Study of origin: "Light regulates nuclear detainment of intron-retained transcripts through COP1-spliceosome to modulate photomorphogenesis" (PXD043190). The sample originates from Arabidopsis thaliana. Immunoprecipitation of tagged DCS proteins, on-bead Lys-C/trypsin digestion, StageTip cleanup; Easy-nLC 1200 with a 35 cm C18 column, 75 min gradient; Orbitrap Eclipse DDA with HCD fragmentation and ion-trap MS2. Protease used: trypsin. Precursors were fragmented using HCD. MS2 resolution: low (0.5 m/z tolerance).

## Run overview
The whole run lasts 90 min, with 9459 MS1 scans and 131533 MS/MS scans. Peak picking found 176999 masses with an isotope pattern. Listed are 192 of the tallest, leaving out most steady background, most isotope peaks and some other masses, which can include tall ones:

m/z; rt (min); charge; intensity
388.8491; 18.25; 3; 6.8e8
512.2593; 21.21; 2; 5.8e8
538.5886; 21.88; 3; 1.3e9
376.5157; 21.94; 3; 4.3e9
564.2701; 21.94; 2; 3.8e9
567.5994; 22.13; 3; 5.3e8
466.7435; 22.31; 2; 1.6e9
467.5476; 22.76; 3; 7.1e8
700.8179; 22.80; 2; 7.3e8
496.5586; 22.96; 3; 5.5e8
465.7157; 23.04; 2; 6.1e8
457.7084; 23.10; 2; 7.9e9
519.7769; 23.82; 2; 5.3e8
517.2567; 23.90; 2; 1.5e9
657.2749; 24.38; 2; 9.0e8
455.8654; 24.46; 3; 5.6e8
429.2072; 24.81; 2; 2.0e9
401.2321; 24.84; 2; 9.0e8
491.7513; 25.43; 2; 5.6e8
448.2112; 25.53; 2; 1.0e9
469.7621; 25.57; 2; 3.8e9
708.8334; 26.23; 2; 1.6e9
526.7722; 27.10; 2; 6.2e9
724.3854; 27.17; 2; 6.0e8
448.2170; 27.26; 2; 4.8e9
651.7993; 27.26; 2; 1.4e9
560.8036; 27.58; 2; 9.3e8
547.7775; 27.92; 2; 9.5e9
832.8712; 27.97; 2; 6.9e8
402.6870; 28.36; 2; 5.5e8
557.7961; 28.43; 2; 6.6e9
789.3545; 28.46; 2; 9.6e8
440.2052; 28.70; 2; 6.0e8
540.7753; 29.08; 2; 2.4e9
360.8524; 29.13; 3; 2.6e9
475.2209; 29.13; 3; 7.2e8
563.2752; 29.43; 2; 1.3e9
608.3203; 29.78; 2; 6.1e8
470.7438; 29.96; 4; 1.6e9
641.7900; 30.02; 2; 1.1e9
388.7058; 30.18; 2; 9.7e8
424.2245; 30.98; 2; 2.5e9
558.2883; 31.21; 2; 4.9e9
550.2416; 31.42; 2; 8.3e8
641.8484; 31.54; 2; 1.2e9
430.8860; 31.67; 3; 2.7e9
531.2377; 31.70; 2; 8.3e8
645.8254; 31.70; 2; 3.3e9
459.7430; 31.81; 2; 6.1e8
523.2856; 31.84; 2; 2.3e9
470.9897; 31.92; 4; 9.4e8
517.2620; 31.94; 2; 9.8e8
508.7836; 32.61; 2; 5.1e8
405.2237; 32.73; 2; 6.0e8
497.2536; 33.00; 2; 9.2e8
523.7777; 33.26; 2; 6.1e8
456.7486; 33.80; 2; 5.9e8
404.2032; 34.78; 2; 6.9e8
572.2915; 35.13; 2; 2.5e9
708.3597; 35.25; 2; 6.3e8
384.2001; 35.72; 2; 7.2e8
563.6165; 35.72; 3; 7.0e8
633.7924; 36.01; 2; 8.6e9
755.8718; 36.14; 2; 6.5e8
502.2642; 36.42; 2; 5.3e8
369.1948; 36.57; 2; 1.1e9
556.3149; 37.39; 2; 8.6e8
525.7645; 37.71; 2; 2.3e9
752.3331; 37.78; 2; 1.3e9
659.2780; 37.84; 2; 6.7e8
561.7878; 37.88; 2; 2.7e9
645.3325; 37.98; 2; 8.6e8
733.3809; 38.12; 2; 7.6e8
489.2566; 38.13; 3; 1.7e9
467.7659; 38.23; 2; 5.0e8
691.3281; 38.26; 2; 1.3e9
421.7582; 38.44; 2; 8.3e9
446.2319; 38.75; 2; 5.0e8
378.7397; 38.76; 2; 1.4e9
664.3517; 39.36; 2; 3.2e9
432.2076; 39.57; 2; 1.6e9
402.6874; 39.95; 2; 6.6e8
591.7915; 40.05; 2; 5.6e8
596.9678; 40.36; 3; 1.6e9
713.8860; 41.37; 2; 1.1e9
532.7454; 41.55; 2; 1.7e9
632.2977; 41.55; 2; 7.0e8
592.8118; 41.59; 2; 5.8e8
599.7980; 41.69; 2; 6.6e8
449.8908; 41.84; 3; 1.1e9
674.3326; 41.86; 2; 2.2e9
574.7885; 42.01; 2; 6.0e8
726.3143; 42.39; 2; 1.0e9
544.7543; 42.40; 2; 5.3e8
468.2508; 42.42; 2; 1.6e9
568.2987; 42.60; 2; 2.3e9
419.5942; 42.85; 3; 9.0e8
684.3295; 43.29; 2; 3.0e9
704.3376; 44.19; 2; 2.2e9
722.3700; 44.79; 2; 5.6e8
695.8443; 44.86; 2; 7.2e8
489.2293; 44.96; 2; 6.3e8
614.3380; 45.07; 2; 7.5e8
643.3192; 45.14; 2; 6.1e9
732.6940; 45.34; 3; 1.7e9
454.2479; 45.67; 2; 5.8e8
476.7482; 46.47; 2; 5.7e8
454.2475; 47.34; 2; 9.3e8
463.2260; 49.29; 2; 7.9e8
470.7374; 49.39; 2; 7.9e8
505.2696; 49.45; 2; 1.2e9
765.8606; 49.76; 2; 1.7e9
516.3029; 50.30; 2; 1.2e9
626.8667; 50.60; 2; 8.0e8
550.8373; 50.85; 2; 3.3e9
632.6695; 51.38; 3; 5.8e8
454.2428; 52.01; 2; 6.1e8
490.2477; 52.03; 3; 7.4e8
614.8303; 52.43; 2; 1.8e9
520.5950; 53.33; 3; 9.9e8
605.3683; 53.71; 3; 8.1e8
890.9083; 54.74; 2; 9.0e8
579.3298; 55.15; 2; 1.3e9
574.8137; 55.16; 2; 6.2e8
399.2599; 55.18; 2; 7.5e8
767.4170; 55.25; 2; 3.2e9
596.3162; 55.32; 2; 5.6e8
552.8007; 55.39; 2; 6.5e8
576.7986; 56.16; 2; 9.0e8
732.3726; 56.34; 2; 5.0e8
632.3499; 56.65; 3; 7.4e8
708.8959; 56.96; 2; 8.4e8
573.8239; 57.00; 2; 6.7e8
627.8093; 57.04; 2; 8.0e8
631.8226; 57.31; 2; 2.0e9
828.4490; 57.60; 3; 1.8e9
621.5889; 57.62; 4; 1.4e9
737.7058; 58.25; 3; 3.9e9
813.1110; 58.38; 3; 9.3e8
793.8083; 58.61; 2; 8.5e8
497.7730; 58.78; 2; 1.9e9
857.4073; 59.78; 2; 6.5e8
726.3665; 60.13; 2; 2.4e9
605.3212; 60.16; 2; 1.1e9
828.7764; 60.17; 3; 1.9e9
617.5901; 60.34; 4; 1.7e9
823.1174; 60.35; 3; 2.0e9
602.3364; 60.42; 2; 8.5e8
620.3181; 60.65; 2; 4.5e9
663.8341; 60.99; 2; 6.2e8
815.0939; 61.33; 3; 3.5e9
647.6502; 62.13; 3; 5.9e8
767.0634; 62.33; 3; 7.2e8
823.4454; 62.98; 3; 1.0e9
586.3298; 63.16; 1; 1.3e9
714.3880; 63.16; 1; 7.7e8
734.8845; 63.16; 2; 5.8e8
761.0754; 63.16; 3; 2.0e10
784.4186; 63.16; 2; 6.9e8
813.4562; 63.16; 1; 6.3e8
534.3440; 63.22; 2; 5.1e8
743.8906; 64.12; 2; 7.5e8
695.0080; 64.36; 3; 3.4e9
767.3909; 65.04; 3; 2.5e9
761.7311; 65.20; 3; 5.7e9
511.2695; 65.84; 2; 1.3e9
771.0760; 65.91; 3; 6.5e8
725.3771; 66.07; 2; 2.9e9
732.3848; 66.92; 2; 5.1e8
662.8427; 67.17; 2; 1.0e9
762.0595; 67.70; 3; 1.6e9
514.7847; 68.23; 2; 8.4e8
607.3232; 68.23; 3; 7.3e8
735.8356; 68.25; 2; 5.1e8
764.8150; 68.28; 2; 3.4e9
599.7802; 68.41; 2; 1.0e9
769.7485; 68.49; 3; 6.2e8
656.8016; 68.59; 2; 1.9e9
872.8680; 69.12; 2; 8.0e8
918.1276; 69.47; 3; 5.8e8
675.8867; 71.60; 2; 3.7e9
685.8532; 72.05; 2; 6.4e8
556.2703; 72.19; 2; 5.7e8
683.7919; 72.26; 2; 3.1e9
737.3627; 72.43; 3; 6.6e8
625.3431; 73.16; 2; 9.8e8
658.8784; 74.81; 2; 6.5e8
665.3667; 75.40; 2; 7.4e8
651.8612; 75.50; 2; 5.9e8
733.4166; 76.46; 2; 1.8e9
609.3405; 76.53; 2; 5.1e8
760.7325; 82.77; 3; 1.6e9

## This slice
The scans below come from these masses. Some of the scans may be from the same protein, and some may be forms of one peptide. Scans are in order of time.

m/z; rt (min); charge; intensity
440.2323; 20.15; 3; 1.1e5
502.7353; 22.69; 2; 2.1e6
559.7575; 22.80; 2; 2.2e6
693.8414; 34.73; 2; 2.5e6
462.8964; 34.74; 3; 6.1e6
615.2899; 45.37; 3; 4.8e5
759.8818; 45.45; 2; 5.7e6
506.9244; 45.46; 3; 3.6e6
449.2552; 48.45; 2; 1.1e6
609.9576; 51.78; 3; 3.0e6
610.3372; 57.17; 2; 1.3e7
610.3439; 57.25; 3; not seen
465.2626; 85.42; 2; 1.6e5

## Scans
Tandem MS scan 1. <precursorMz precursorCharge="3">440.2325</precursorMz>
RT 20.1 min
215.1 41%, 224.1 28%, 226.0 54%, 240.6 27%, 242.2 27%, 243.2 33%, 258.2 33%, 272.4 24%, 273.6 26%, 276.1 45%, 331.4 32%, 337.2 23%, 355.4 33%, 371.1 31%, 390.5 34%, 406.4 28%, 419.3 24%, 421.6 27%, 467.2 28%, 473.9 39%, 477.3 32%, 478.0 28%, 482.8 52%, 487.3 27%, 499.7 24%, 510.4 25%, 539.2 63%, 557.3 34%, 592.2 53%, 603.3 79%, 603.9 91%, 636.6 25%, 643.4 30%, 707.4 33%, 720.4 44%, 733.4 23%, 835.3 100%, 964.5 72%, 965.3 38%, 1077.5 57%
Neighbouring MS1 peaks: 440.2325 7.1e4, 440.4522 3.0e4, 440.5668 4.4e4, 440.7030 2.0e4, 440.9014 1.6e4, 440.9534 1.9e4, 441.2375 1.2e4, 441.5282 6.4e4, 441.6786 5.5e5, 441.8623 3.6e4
Possible peptides:
* LKLEDKDSNEK, 0.99
Source protein: Protein kinase domain-containing protein (AN1_LOCUS6378, A0A654EQ67)
Ion assignments:
ion	m/z
y7	835.3
y10^2+	603.3
y8	964.5
y9^2+	539.2
y9	1077.5
y5	592.2
y8^2+	482.8
y2	276.1
y6	720.4
y8 isotope	965.3
y3	390.5
b3	355.4
y4	477.3
b4-17	467.2
b2	242.2
b7^2+	421.6
b3-18	337.2

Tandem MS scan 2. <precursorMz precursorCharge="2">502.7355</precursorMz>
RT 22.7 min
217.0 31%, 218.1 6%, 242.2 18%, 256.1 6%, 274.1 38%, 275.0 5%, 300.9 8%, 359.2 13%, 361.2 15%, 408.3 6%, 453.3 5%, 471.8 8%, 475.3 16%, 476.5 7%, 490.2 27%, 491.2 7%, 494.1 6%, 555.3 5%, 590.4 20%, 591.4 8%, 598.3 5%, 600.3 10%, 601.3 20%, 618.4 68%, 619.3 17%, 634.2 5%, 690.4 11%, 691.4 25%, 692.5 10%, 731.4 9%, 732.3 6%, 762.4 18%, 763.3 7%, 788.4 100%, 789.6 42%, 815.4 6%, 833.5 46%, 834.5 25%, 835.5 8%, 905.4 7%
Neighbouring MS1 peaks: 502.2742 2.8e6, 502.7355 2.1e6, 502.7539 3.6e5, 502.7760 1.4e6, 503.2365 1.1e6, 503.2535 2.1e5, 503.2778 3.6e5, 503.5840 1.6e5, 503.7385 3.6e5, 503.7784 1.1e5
Possible peptides:
* SEGIQEADR, 0.99
Source protein: Glucose-1-phosphate adenylyltransferase large subunit 1, chloroplastic (ADG2, P55229)
Ion assignments:
ion	m/z
y7	788.4
y5	618.4
y7 isotope	789.6
b3	274.1
b2	217.0
y4	490.2
y5-17	601.3
y5 isotope	619.3
y3	361.2
a4	359.2
y5-18	600.3
y6	731.4
y5-18^2+	300.9
y4 isotope	491.2
b3-18	256.1

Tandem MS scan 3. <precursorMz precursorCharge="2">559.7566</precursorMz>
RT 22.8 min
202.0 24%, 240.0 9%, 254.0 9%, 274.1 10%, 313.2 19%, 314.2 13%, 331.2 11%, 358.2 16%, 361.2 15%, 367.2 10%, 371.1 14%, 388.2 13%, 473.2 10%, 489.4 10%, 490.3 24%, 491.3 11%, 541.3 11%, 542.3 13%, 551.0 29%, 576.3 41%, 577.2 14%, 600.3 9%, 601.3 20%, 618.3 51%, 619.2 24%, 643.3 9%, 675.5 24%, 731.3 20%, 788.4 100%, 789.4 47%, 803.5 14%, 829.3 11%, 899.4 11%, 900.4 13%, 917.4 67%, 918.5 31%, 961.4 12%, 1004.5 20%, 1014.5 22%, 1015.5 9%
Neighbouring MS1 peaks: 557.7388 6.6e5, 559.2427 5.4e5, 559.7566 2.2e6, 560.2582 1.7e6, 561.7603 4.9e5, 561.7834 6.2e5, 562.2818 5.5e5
Compared with scan 2, this peptide measures about 114.04 Da heavier. Shared peaks include that scan's y3, y4, y5, y6 and y7. Moved by the same mass: scan 2's b2 to 331.2 (b3 here), b3 to 388.2 (b4 here).
Possible peptides:
* NSEGIQEADR, 0.99
Source protein: Glucose-1-phosphate adenylyltransferase large subunit 1, chloroplastic (ADG2, P55229)
Ion assignments:
ion	m/z
y7	788.4
y8	917.4
y5	618.3
y7 isotope	789.4
y8 isotope	918.5
prec-18^2+	551.0
y4	490.3
y5 isotope	619.2
b2	202.0
y9	1004.5
y6	731.3
y5-17 or a6	601.3
b3-18	313.2
y3	361.2
b4-17	371.1
b4	388.2
y8-18	899.4
b8	829.3
b3	331.2
y4-17 or a5	473.2
y5-18	600.3

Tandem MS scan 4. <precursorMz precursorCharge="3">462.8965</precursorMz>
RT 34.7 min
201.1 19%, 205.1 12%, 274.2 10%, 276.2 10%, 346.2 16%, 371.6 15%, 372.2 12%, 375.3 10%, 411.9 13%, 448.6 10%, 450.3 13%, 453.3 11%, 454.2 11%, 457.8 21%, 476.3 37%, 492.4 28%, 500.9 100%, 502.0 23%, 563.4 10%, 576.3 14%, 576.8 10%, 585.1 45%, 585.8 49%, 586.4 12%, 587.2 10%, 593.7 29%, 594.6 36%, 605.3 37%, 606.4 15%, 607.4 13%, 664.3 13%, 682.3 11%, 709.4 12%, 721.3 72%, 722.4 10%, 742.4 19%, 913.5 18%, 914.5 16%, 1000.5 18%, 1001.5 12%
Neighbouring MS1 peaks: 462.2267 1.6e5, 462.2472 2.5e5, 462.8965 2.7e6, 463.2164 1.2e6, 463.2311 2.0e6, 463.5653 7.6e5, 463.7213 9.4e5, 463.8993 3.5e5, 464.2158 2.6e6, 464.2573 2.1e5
Possible peptides:
* SLWSGNHETVTR, 0.99
Source protein: Protein kinase domain-containing protein (AN1_LOCUS6378, A0A654EQ67)
Ion assignments:
ion	m/z
y9^2+	500.9
y4	476.3
y5	605.3
y10^2+	593.7
b2	201.1
y6	742.4
y9	1000.5
y8	913.5
y5 isotope	606.4
y6^2+	371.6
y9 isotope	1001.5
y2	276.2
y3	375.3

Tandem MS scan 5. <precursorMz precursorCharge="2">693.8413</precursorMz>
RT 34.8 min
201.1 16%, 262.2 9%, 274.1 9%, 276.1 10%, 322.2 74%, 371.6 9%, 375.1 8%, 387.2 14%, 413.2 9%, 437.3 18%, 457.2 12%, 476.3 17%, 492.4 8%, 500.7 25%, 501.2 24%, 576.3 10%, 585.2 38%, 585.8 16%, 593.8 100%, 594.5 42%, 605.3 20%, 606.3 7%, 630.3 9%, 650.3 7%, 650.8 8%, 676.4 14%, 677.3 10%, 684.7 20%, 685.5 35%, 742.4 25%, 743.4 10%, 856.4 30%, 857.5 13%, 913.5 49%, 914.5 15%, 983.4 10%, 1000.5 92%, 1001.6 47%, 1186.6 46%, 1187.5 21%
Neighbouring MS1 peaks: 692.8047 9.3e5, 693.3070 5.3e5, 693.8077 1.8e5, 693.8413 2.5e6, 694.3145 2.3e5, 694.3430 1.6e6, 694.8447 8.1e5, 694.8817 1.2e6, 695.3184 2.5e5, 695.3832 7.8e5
Same neutral mass as scan 4, at another charge and at about the same time. Shared peaks include that scan's y4, y5, y6, y6^2+, y8, y9, y9^2+ and y10^2+.
Possible peptides:
* SLWSGNHETVTR, 0.99
Source protein: Protein kinase domain-containing protein (AN1_LOCUS6378, A0A654EQ67)
Ion assignments:
ion	m/z
y10^2+	593.8
y9	1000.5
y8	913.5
y9 isotope	1001.6
y10	1186.6
y7	856.4
y9^2+	500.7
y6	742.4
y10 isotope	1187.5
y5	605.3
prec-18^2+	684.7
y4	476.3
b2	201.1
y8 isotope	914.5
b3	387.2
y7 isotope	857.5
y8^2+ or b4-17	457.2
y6 isotope	743.4
y2	276.1
y9-17	983.4
y6^2+	371.6
y11^2+	650.8
y3	375.1
y5 isotope	606.3

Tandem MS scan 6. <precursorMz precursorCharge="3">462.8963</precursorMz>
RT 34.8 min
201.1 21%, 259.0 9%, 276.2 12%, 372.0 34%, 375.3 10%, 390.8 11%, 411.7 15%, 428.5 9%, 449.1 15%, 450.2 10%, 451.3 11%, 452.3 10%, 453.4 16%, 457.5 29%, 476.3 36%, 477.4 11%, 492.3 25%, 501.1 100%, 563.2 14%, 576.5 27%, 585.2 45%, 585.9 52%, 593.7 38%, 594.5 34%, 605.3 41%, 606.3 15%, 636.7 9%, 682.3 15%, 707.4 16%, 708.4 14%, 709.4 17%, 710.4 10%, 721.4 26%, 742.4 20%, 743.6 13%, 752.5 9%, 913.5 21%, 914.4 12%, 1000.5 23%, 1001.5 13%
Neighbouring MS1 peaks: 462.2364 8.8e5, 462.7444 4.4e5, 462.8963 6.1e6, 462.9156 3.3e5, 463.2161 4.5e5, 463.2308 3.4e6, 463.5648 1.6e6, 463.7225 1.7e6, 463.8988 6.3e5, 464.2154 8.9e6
The same precursor as scan 4 and at about the same time. The peaks in common include that scan's y4, y5, y6, y6^2+, y8, y9, y9^2+ and y10^2+.
Possible peptides:
* SLWSGNHETVTR, 0.99
Source protein: Protein kinase domain-containing protein (AN1_LOCUS6378, A0A654EQ67)
Ion assignments:
ion	m/z
y9^2+	501.1
y5	605.3
y10^2+	593.7
y4	476.3
y6^2+	372.0
y8^2+	457.5
y9	1000.5
y8	913.5
b2	201.1
y6	742.4
y5 isotope	606.3
y9 isotope	1001.5
y8 isotope	914.4
y2	276.2
y4 isotope	477.4
y3	375.3

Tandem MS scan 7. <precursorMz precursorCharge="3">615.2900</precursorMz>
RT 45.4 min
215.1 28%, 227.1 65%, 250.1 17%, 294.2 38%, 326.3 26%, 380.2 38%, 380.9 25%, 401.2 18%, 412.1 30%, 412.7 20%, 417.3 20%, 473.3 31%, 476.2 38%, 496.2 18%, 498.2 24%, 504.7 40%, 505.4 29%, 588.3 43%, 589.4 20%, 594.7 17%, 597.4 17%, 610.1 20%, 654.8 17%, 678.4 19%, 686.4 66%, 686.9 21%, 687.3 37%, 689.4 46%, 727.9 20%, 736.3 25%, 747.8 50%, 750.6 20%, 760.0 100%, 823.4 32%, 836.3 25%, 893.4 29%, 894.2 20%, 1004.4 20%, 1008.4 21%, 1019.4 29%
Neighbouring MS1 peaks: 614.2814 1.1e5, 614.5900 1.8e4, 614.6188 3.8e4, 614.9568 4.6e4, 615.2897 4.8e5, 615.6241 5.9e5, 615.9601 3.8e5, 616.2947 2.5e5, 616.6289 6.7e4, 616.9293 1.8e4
Possible peptides:
* HRLPM[+15.9949]GDQGFTDFVAH, 0.95
Source protein: Protein kinase domain-containing protein (AN1_LOCUS6378, A0A654EQ67)
Ion assignments:
ion	m/z
b13^2+	760.0
b12^2+	686.4
y2	227.1
y6	689.4
y5	588.3
b9^2+	504.7
b2	294.2
b8^2+	476.2
b7	823.4
y4	473.3
b7^2+	412.1
y8	893.4
y3 or b5^2+	326.3
y7	836.3
b9	1008.4
y5 isotope	589.4
y8 isotope	894.2
y11^2+	597.4

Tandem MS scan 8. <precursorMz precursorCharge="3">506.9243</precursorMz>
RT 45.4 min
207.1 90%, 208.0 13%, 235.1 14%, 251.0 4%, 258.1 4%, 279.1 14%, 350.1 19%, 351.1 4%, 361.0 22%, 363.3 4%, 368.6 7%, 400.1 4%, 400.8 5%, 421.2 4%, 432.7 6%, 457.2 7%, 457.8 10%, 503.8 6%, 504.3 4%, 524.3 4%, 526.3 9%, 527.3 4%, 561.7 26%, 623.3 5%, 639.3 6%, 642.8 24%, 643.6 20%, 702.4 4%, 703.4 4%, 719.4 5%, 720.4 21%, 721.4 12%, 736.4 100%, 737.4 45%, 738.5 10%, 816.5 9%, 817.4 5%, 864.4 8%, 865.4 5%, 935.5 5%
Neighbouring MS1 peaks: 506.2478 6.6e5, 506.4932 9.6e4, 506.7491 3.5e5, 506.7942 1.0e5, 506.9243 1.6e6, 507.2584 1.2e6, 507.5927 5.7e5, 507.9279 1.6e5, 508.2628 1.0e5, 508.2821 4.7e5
Possible peptides:
* SFYDAAKPIYTSR, 0.99
Source protein: Glucose-1-phosphate adenylyltransferase large subunit 1, chloroplastic (ADG2, P55229)
Ion assignments:
ion	m/z
y6	736.4
a2	207.1
y6 isotope	737.4
y10^2+	561.7
y11^2+	642.8
b2	235.1
y4	526.3
y7	864.4
y6^2+	368.6
y5	639.3
y7^2+	432.7
y9^2+	503.8
y7 isotope	865.4
y8	935.5
y6-17	719.4
y3	363.3
y4 isotope	527.3

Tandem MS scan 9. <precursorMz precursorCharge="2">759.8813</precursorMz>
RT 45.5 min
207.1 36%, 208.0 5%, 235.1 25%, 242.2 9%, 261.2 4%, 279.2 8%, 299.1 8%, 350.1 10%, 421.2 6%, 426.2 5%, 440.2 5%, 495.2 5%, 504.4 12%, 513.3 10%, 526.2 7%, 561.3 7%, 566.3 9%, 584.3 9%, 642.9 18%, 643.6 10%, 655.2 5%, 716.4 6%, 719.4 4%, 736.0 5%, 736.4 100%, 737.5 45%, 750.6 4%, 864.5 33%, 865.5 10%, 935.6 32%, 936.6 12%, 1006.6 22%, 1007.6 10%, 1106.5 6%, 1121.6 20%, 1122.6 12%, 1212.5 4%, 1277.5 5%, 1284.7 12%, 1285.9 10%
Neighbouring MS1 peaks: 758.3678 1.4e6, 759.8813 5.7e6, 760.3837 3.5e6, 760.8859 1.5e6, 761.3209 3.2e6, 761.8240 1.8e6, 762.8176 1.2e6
The same neutral mass as scan 8, at another charge and at about the same time. The peaks in common include scan 8's b2, y4, y6, y7, y8, y10^2+ and y11^2+.
Possible peptides:
* SFYDAAKPIYTSR, 0.99
Source protein: Glucose-1-phosphate adenylyltransferase large subunit 1, chloroplastic (ADG2, P55229)
Ion assignments:
ion	m/z
y6	736.4
y6 isotope	737.5
a2	207.1
y7	864.5
y8	935.6
b2	235.1
y9	1006.6
y10	1121.6
y11^2+	642.9
y8 isotope	936.6
y11	1284.7
y10 isotope	1122.6
y7 isotope	865.5
b4	513.3
y11 isotope	1285.9
y9 isotope	1007.6
b5-18	566.3
b5	584.3
y10^2+	561.3
y4	526.2
y12^2+	716.4
b4-18	495.2
b6	655.2
y6-17	719.4

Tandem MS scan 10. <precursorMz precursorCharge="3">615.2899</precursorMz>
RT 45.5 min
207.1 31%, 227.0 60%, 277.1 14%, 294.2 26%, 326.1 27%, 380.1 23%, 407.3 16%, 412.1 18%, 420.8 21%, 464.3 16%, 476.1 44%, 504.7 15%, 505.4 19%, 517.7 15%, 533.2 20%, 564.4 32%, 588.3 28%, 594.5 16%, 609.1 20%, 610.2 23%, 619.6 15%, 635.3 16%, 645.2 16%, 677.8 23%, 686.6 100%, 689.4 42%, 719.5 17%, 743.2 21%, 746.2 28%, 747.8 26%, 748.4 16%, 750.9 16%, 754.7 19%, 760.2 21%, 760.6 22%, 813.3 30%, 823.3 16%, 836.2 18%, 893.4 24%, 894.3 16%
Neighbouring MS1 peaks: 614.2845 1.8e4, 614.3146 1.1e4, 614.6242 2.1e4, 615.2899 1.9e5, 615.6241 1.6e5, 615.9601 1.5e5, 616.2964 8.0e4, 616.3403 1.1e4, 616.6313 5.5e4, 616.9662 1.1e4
The same precursor as scan 7 and at about the same time. The peaks in common include scan 7's b8^2+, b9^2+, b12^2+, b13^2+, y2, y5, y6 and y8.
Possible peptides:
* HRLPM[+15.9949]GDQGFTDFVAH, 0.98
Source protein: Protein kinase domain-containing protein (AN1_LOCUS6378, A0A654EQ67)
Ion assignments:
ion	m/z
b12^2+	686.6
y2	227.0
b8^2+	476.1
y6	689.4
y5	588.3
y3 or b5^2+	326.1
b2	294.2
y8	893.4
b13^2+	760.2
y13^2+	719.5
b13-18^2+	750.9
y8 isotope	894.3
b3	407.3
b7	823.3
b9^2+	504.7
b2-17	277.1

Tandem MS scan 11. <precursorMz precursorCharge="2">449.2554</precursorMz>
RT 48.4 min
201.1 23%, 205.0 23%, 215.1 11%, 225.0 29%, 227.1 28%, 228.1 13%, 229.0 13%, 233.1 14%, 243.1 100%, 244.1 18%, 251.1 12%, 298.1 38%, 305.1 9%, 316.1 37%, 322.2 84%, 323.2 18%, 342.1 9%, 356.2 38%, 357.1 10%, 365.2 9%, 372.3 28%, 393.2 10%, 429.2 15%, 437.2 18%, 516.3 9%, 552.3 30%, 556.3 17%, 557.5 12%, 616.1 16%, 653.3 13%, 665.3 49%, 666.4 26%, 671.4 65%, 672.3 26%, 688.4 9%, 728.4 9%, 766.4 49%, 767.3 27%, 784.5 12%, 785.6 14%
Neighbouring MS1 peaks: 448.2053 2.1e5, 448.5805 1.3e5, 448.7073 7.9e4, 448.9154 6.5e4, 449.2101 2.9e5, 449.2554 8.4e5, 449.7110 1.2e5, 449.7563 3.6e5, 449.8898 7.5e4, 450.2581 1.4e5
Possible peptides:
* LIDSIISH, 0.99
Source protein: Glucose-1-phosphate adenylyltransferase large subunit 1, chloroplastic (ADG2, P55229)
Ion assignments:
ion	m/z
y2	243.1
y6	671.4
y3	356.2
b2	227.1
y6 isotope	672.3
y5	556.3
b4	429.2
y6-18	653.3
y7	784.5
y3 isotope	357.1
b3	342.1

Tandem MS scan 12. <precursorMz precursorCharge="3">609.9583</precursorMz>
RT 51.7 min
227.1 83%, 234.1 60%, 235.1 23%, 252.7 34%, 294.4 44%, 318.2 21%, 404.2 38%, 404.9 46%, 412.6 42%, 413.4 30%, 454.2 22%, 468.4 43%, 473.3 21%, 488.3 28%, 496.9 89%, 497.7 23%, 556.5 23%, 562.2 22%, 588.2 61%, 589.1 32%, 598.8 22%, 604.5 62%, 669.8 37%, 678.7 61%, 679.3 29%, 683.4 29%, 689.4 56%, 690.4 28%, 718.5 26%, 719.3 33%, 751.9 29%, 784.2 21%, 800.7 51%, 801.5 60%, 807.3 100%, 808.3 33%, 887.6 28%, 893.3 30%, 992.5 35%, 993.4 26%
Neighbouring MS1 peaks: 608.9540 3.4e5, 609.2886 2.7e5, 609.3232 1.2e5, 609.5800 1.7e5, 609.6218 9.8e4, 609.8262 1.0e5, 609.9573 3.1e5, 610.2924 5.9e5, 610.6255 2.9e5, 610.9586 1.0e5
Compared with scan 10, the neutral mass is about 15.99 Da lighter. Shared peaks include scan 10's y2, y5, y6 and y8. Shifted by that mass, divided by the ion's charge: that scan's b7 to 807.3, b8^2+ to 468.4, b9^2+ to 496.9, b12^2+ to 678.7, b13^2+ to 751.9.
Possible peptides:
* HRLPMGDQGFTDFVAH, 0.99
Source protein: Protein kinase domain-containing protein (AN1_LOCUS6378, A0A654EQ67)
Ion assignments:
ion	m/z
b7	807.3
b9^2+	496.9
y2	227.1
b12^2+	678.7
y5	588.2
b14^2+	801.5
y6	689.4
b8^2+	468.4
b7^2+	404.2
b9	992.5
b4^2+	252.7
b7 isotope	808.3
y8	893.3
b13^2+	751.9
y6 isotope	690.4
b9 isotope	993.4
b5^2+	318.2
y4	473.3

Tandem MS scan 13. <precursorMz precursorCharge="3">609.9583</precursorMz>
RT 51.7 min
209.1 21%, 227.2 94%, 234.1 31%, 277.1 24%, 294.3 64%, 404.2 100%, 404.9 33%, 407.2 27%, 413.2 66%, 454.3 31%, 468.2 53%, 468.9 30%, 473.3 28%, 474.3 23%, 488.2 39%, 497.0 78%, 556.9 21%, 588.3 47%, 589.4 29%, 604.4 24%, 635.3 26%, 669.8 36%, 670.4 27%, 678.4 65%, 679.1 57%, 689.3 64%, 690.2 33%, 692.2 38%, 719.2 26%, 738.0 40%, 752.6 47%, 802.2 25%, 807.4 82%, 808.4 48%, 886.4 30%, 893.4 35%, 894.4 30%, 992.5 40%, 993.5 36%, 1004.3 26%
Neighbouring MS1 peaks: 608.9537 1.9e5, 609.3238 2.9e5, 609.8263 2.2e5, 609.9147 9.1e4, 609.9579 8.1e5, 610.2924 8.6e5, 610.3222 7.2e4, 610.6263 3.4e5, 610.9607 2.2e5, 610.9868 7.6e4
The same precursor as scan 12 and at about the same time. Shared peaks include scan 12's b9, b9^2+, b12^2+, y2, y4, y5, y6 and y8.
Possible peptides:
* HRLPMGDQGFTDFVAH, 0.99
Source protein: Protein kinase domain-containing protein (AN1_LOCUS6378, A0A654EQ67)
Ion assignments:
ion	m/z
b7^2+	404.2
y2	227.2
b7	807.4
b9^2+	497.0
b12^2+	678.4
b2	294.3
y6	689.3
b8^2+	468.2
b7 isotope	808.4
y5	588.3
b9	992.5
y8	893.4
y6 isotope	690.2
y4	473.3
b3	407.2
b5	635.3
b2-17	277.1
y2-18	209.1

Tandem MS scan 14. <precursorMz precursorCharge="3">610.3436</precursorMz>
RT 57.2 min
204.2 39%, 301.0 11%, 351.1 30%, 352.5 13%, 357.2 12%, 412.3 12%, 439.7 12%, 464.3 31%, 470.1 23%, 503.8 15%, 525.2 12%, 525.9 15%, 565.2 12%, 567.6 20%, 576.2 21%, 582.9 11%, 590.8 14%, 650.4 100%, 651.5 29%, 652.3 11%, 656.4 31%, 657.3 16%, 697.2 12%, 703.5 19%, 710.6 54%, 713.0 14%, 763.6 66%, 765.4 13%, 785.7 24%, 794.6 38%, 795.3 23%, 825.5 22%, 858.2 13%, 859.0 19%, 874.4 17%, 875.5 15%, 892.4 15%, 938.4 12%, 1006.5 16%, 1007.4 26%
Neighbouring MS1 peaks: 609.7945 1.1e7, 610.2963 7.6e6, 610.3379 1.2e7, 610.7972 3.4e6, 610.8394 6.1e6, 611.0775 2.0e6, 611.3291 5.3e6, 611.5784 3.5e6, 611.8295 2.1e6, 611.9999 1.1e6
Possible peptides:
* IKKPNEIDQLGEIFGK, 0.50
* IKKPNEIDQLGELFGK, 0.50
The sequence fits with Ile and with Leu.
Source protein: a variant or close relative of Protein kinase domain-containing protein (AN1_LOCUS6378, A0A654EQ67)
Ion assignments for the leading candidate:
ion	m/z
y6	650.4
y7	763.6
b6	710.6
y2	204.2
y14^2+	794.6
y4	464.3
y3	351.1
y6 isotope	651.5
y14-18^2+	785.7
b8^2+	470.1
y9	1006.5
y9^2+	503.8
b10^2+	590.8
b7^2+	412.3
b8	938.4

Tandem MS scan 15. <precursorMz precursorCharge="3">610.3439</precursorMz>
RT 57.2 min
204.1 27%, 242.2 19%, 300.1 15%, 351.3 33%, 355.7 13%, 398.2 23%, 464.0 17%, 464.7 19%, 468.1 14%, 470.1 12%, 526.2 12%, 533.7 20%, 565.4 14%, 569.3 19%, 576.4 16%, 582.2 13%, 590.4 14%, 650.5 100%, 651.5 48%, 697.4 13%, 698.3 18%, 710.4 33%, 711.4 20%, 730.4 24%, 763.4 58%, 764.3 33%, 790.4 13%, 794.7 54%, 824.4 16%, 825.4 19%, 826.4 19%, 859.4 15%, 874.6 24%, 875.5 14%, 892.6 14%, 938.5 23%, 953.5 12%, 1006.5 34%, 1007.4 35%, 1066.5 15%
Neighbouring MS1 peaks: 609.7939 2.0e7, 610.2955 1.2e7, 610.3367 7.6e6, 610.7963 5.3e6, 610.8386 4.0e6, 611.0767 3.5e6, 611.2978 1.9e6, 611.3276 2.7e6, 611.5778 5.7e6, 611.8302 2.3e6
Possible peptides:
* IKKPNEIDQLGEIFGK, 0.50
* IKKPNEIDQLGELFGK, 0.50
The sequence fits with Ile and with Leu.
Source protein: a variant or close relative of Protein kinase domain-containing protein (AN1_LOCUS6378, A0A654EQ67)
Ion assignments for the leading candidate:
ion	m/z
y6	650.5
y7	763.4
y14^2+	794.7
y6 isotope	651.5
y9	1006.5
y7 isotope	764.3
y3	351.3
b6	710.4
y2	204.1
y13^2+	730.4
b8	938.5
b9^2+	533.7
b6 isotope	711.4
b2	242.2
y5-17	576.4
b9	1066.5
b10^2+	590.4
b6^2+	355.7
b8^2+	470.1

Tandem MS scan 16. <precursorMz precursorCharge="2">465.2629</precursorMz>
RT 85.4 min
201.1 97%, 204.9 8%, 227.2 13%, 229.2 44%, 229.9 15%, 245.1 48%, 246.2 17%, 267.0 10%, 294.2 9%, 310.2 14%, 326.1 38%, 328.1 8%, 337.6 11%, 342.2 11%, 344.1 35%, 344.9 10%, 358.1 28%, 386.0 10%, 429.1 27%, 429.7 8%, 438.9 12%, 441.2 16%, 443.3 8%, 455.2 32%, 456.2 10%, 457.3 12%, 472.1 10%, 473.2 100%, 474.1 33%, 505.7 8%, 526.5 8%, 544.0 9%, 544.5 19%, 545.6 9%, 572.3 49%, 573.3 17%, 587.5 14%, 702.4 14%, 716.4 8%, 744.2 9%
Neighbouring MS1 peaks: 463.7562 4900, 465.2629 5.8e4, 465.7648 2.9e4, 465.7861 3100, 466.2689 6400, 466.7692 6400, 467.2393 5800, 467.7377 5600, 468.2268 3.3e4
Possible peptides:
* DIEDVLIL, 0.90
Source protein: Glucose-1-phosphate adenylyltransferase large subunit 1, chloroplastic (ADG2, P55229)
Ion assignments:
ion	m/z
b4	473.2
a2	201.1
y5	572.3
y2	245.1
b2	229.2
b4 isotope	474.1
b4-18	455.2
b3 or y3	358.1
y5 isotope	573.3
y2-18	227.2
y4	457.3

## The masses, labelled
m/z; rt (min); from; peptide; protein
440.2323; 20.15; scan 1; LKLEDKDSNEK; Protein kinase domain-containing protein (A0A654EQ67)
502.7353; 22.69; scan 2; SEGIQEADR; ADG2
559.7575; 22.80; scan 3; NSEGIQEADR; ADG2
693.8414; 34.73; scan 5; SLWSGNHETVTR; Protein kinase domain-containing protein (A0A654EQ67)
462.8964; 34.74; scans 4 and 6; SLWSGNHETVTR; Protein kinase domain-containing protein (A0A654EQ67)
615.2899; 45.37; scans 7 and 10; HRLPM[+15.9949]GDQGFTDFVAH; Protein kinase domain-containing protein (A0A654EQ67)
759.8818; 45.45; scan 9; SFYDAAKPIYTSR; ADG2
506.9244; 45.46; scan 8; SFYDAAKPIYTSR; ADG2
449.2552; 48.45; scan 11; LIDSIISH; ADG2
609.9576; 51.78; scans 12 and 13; HRLPMGDQGFTDFVAH; Protein kinase domain-containing protein (A0A654EQ67)
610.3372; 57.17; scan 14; IKKPNEIDQLGEIFGK (I or L uncertain); a variant or close relative of Protein kinase domain-containing protein (A0A654EQ67)
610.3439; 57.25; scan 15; IKKPNEIDQLGEIFGK (I or L uncertain); a variant or close relative of Protein kinase domain-containing protein (A0A654EQ67)
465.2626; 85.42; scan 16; DIEDVLIL; ADG2

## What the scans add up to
- Scans 1, 4, 5, 6, 7, 10, 12, 13, 14 and 15: 4 peptides of Protein kinase domain-containing protein (AN1_LOCUS6378, A0A654EQ67) or of its close relatives.
- Scans 2, 3, 8, 9, 11 and 16: 5 peptides of Glucose-1-phosphate adenylyltransferase large subunit 1, chloroplastic (ADG2, P55229). These scans cover residues 208-215, 374-386, 399-406 and 487-496 of its 522 residues.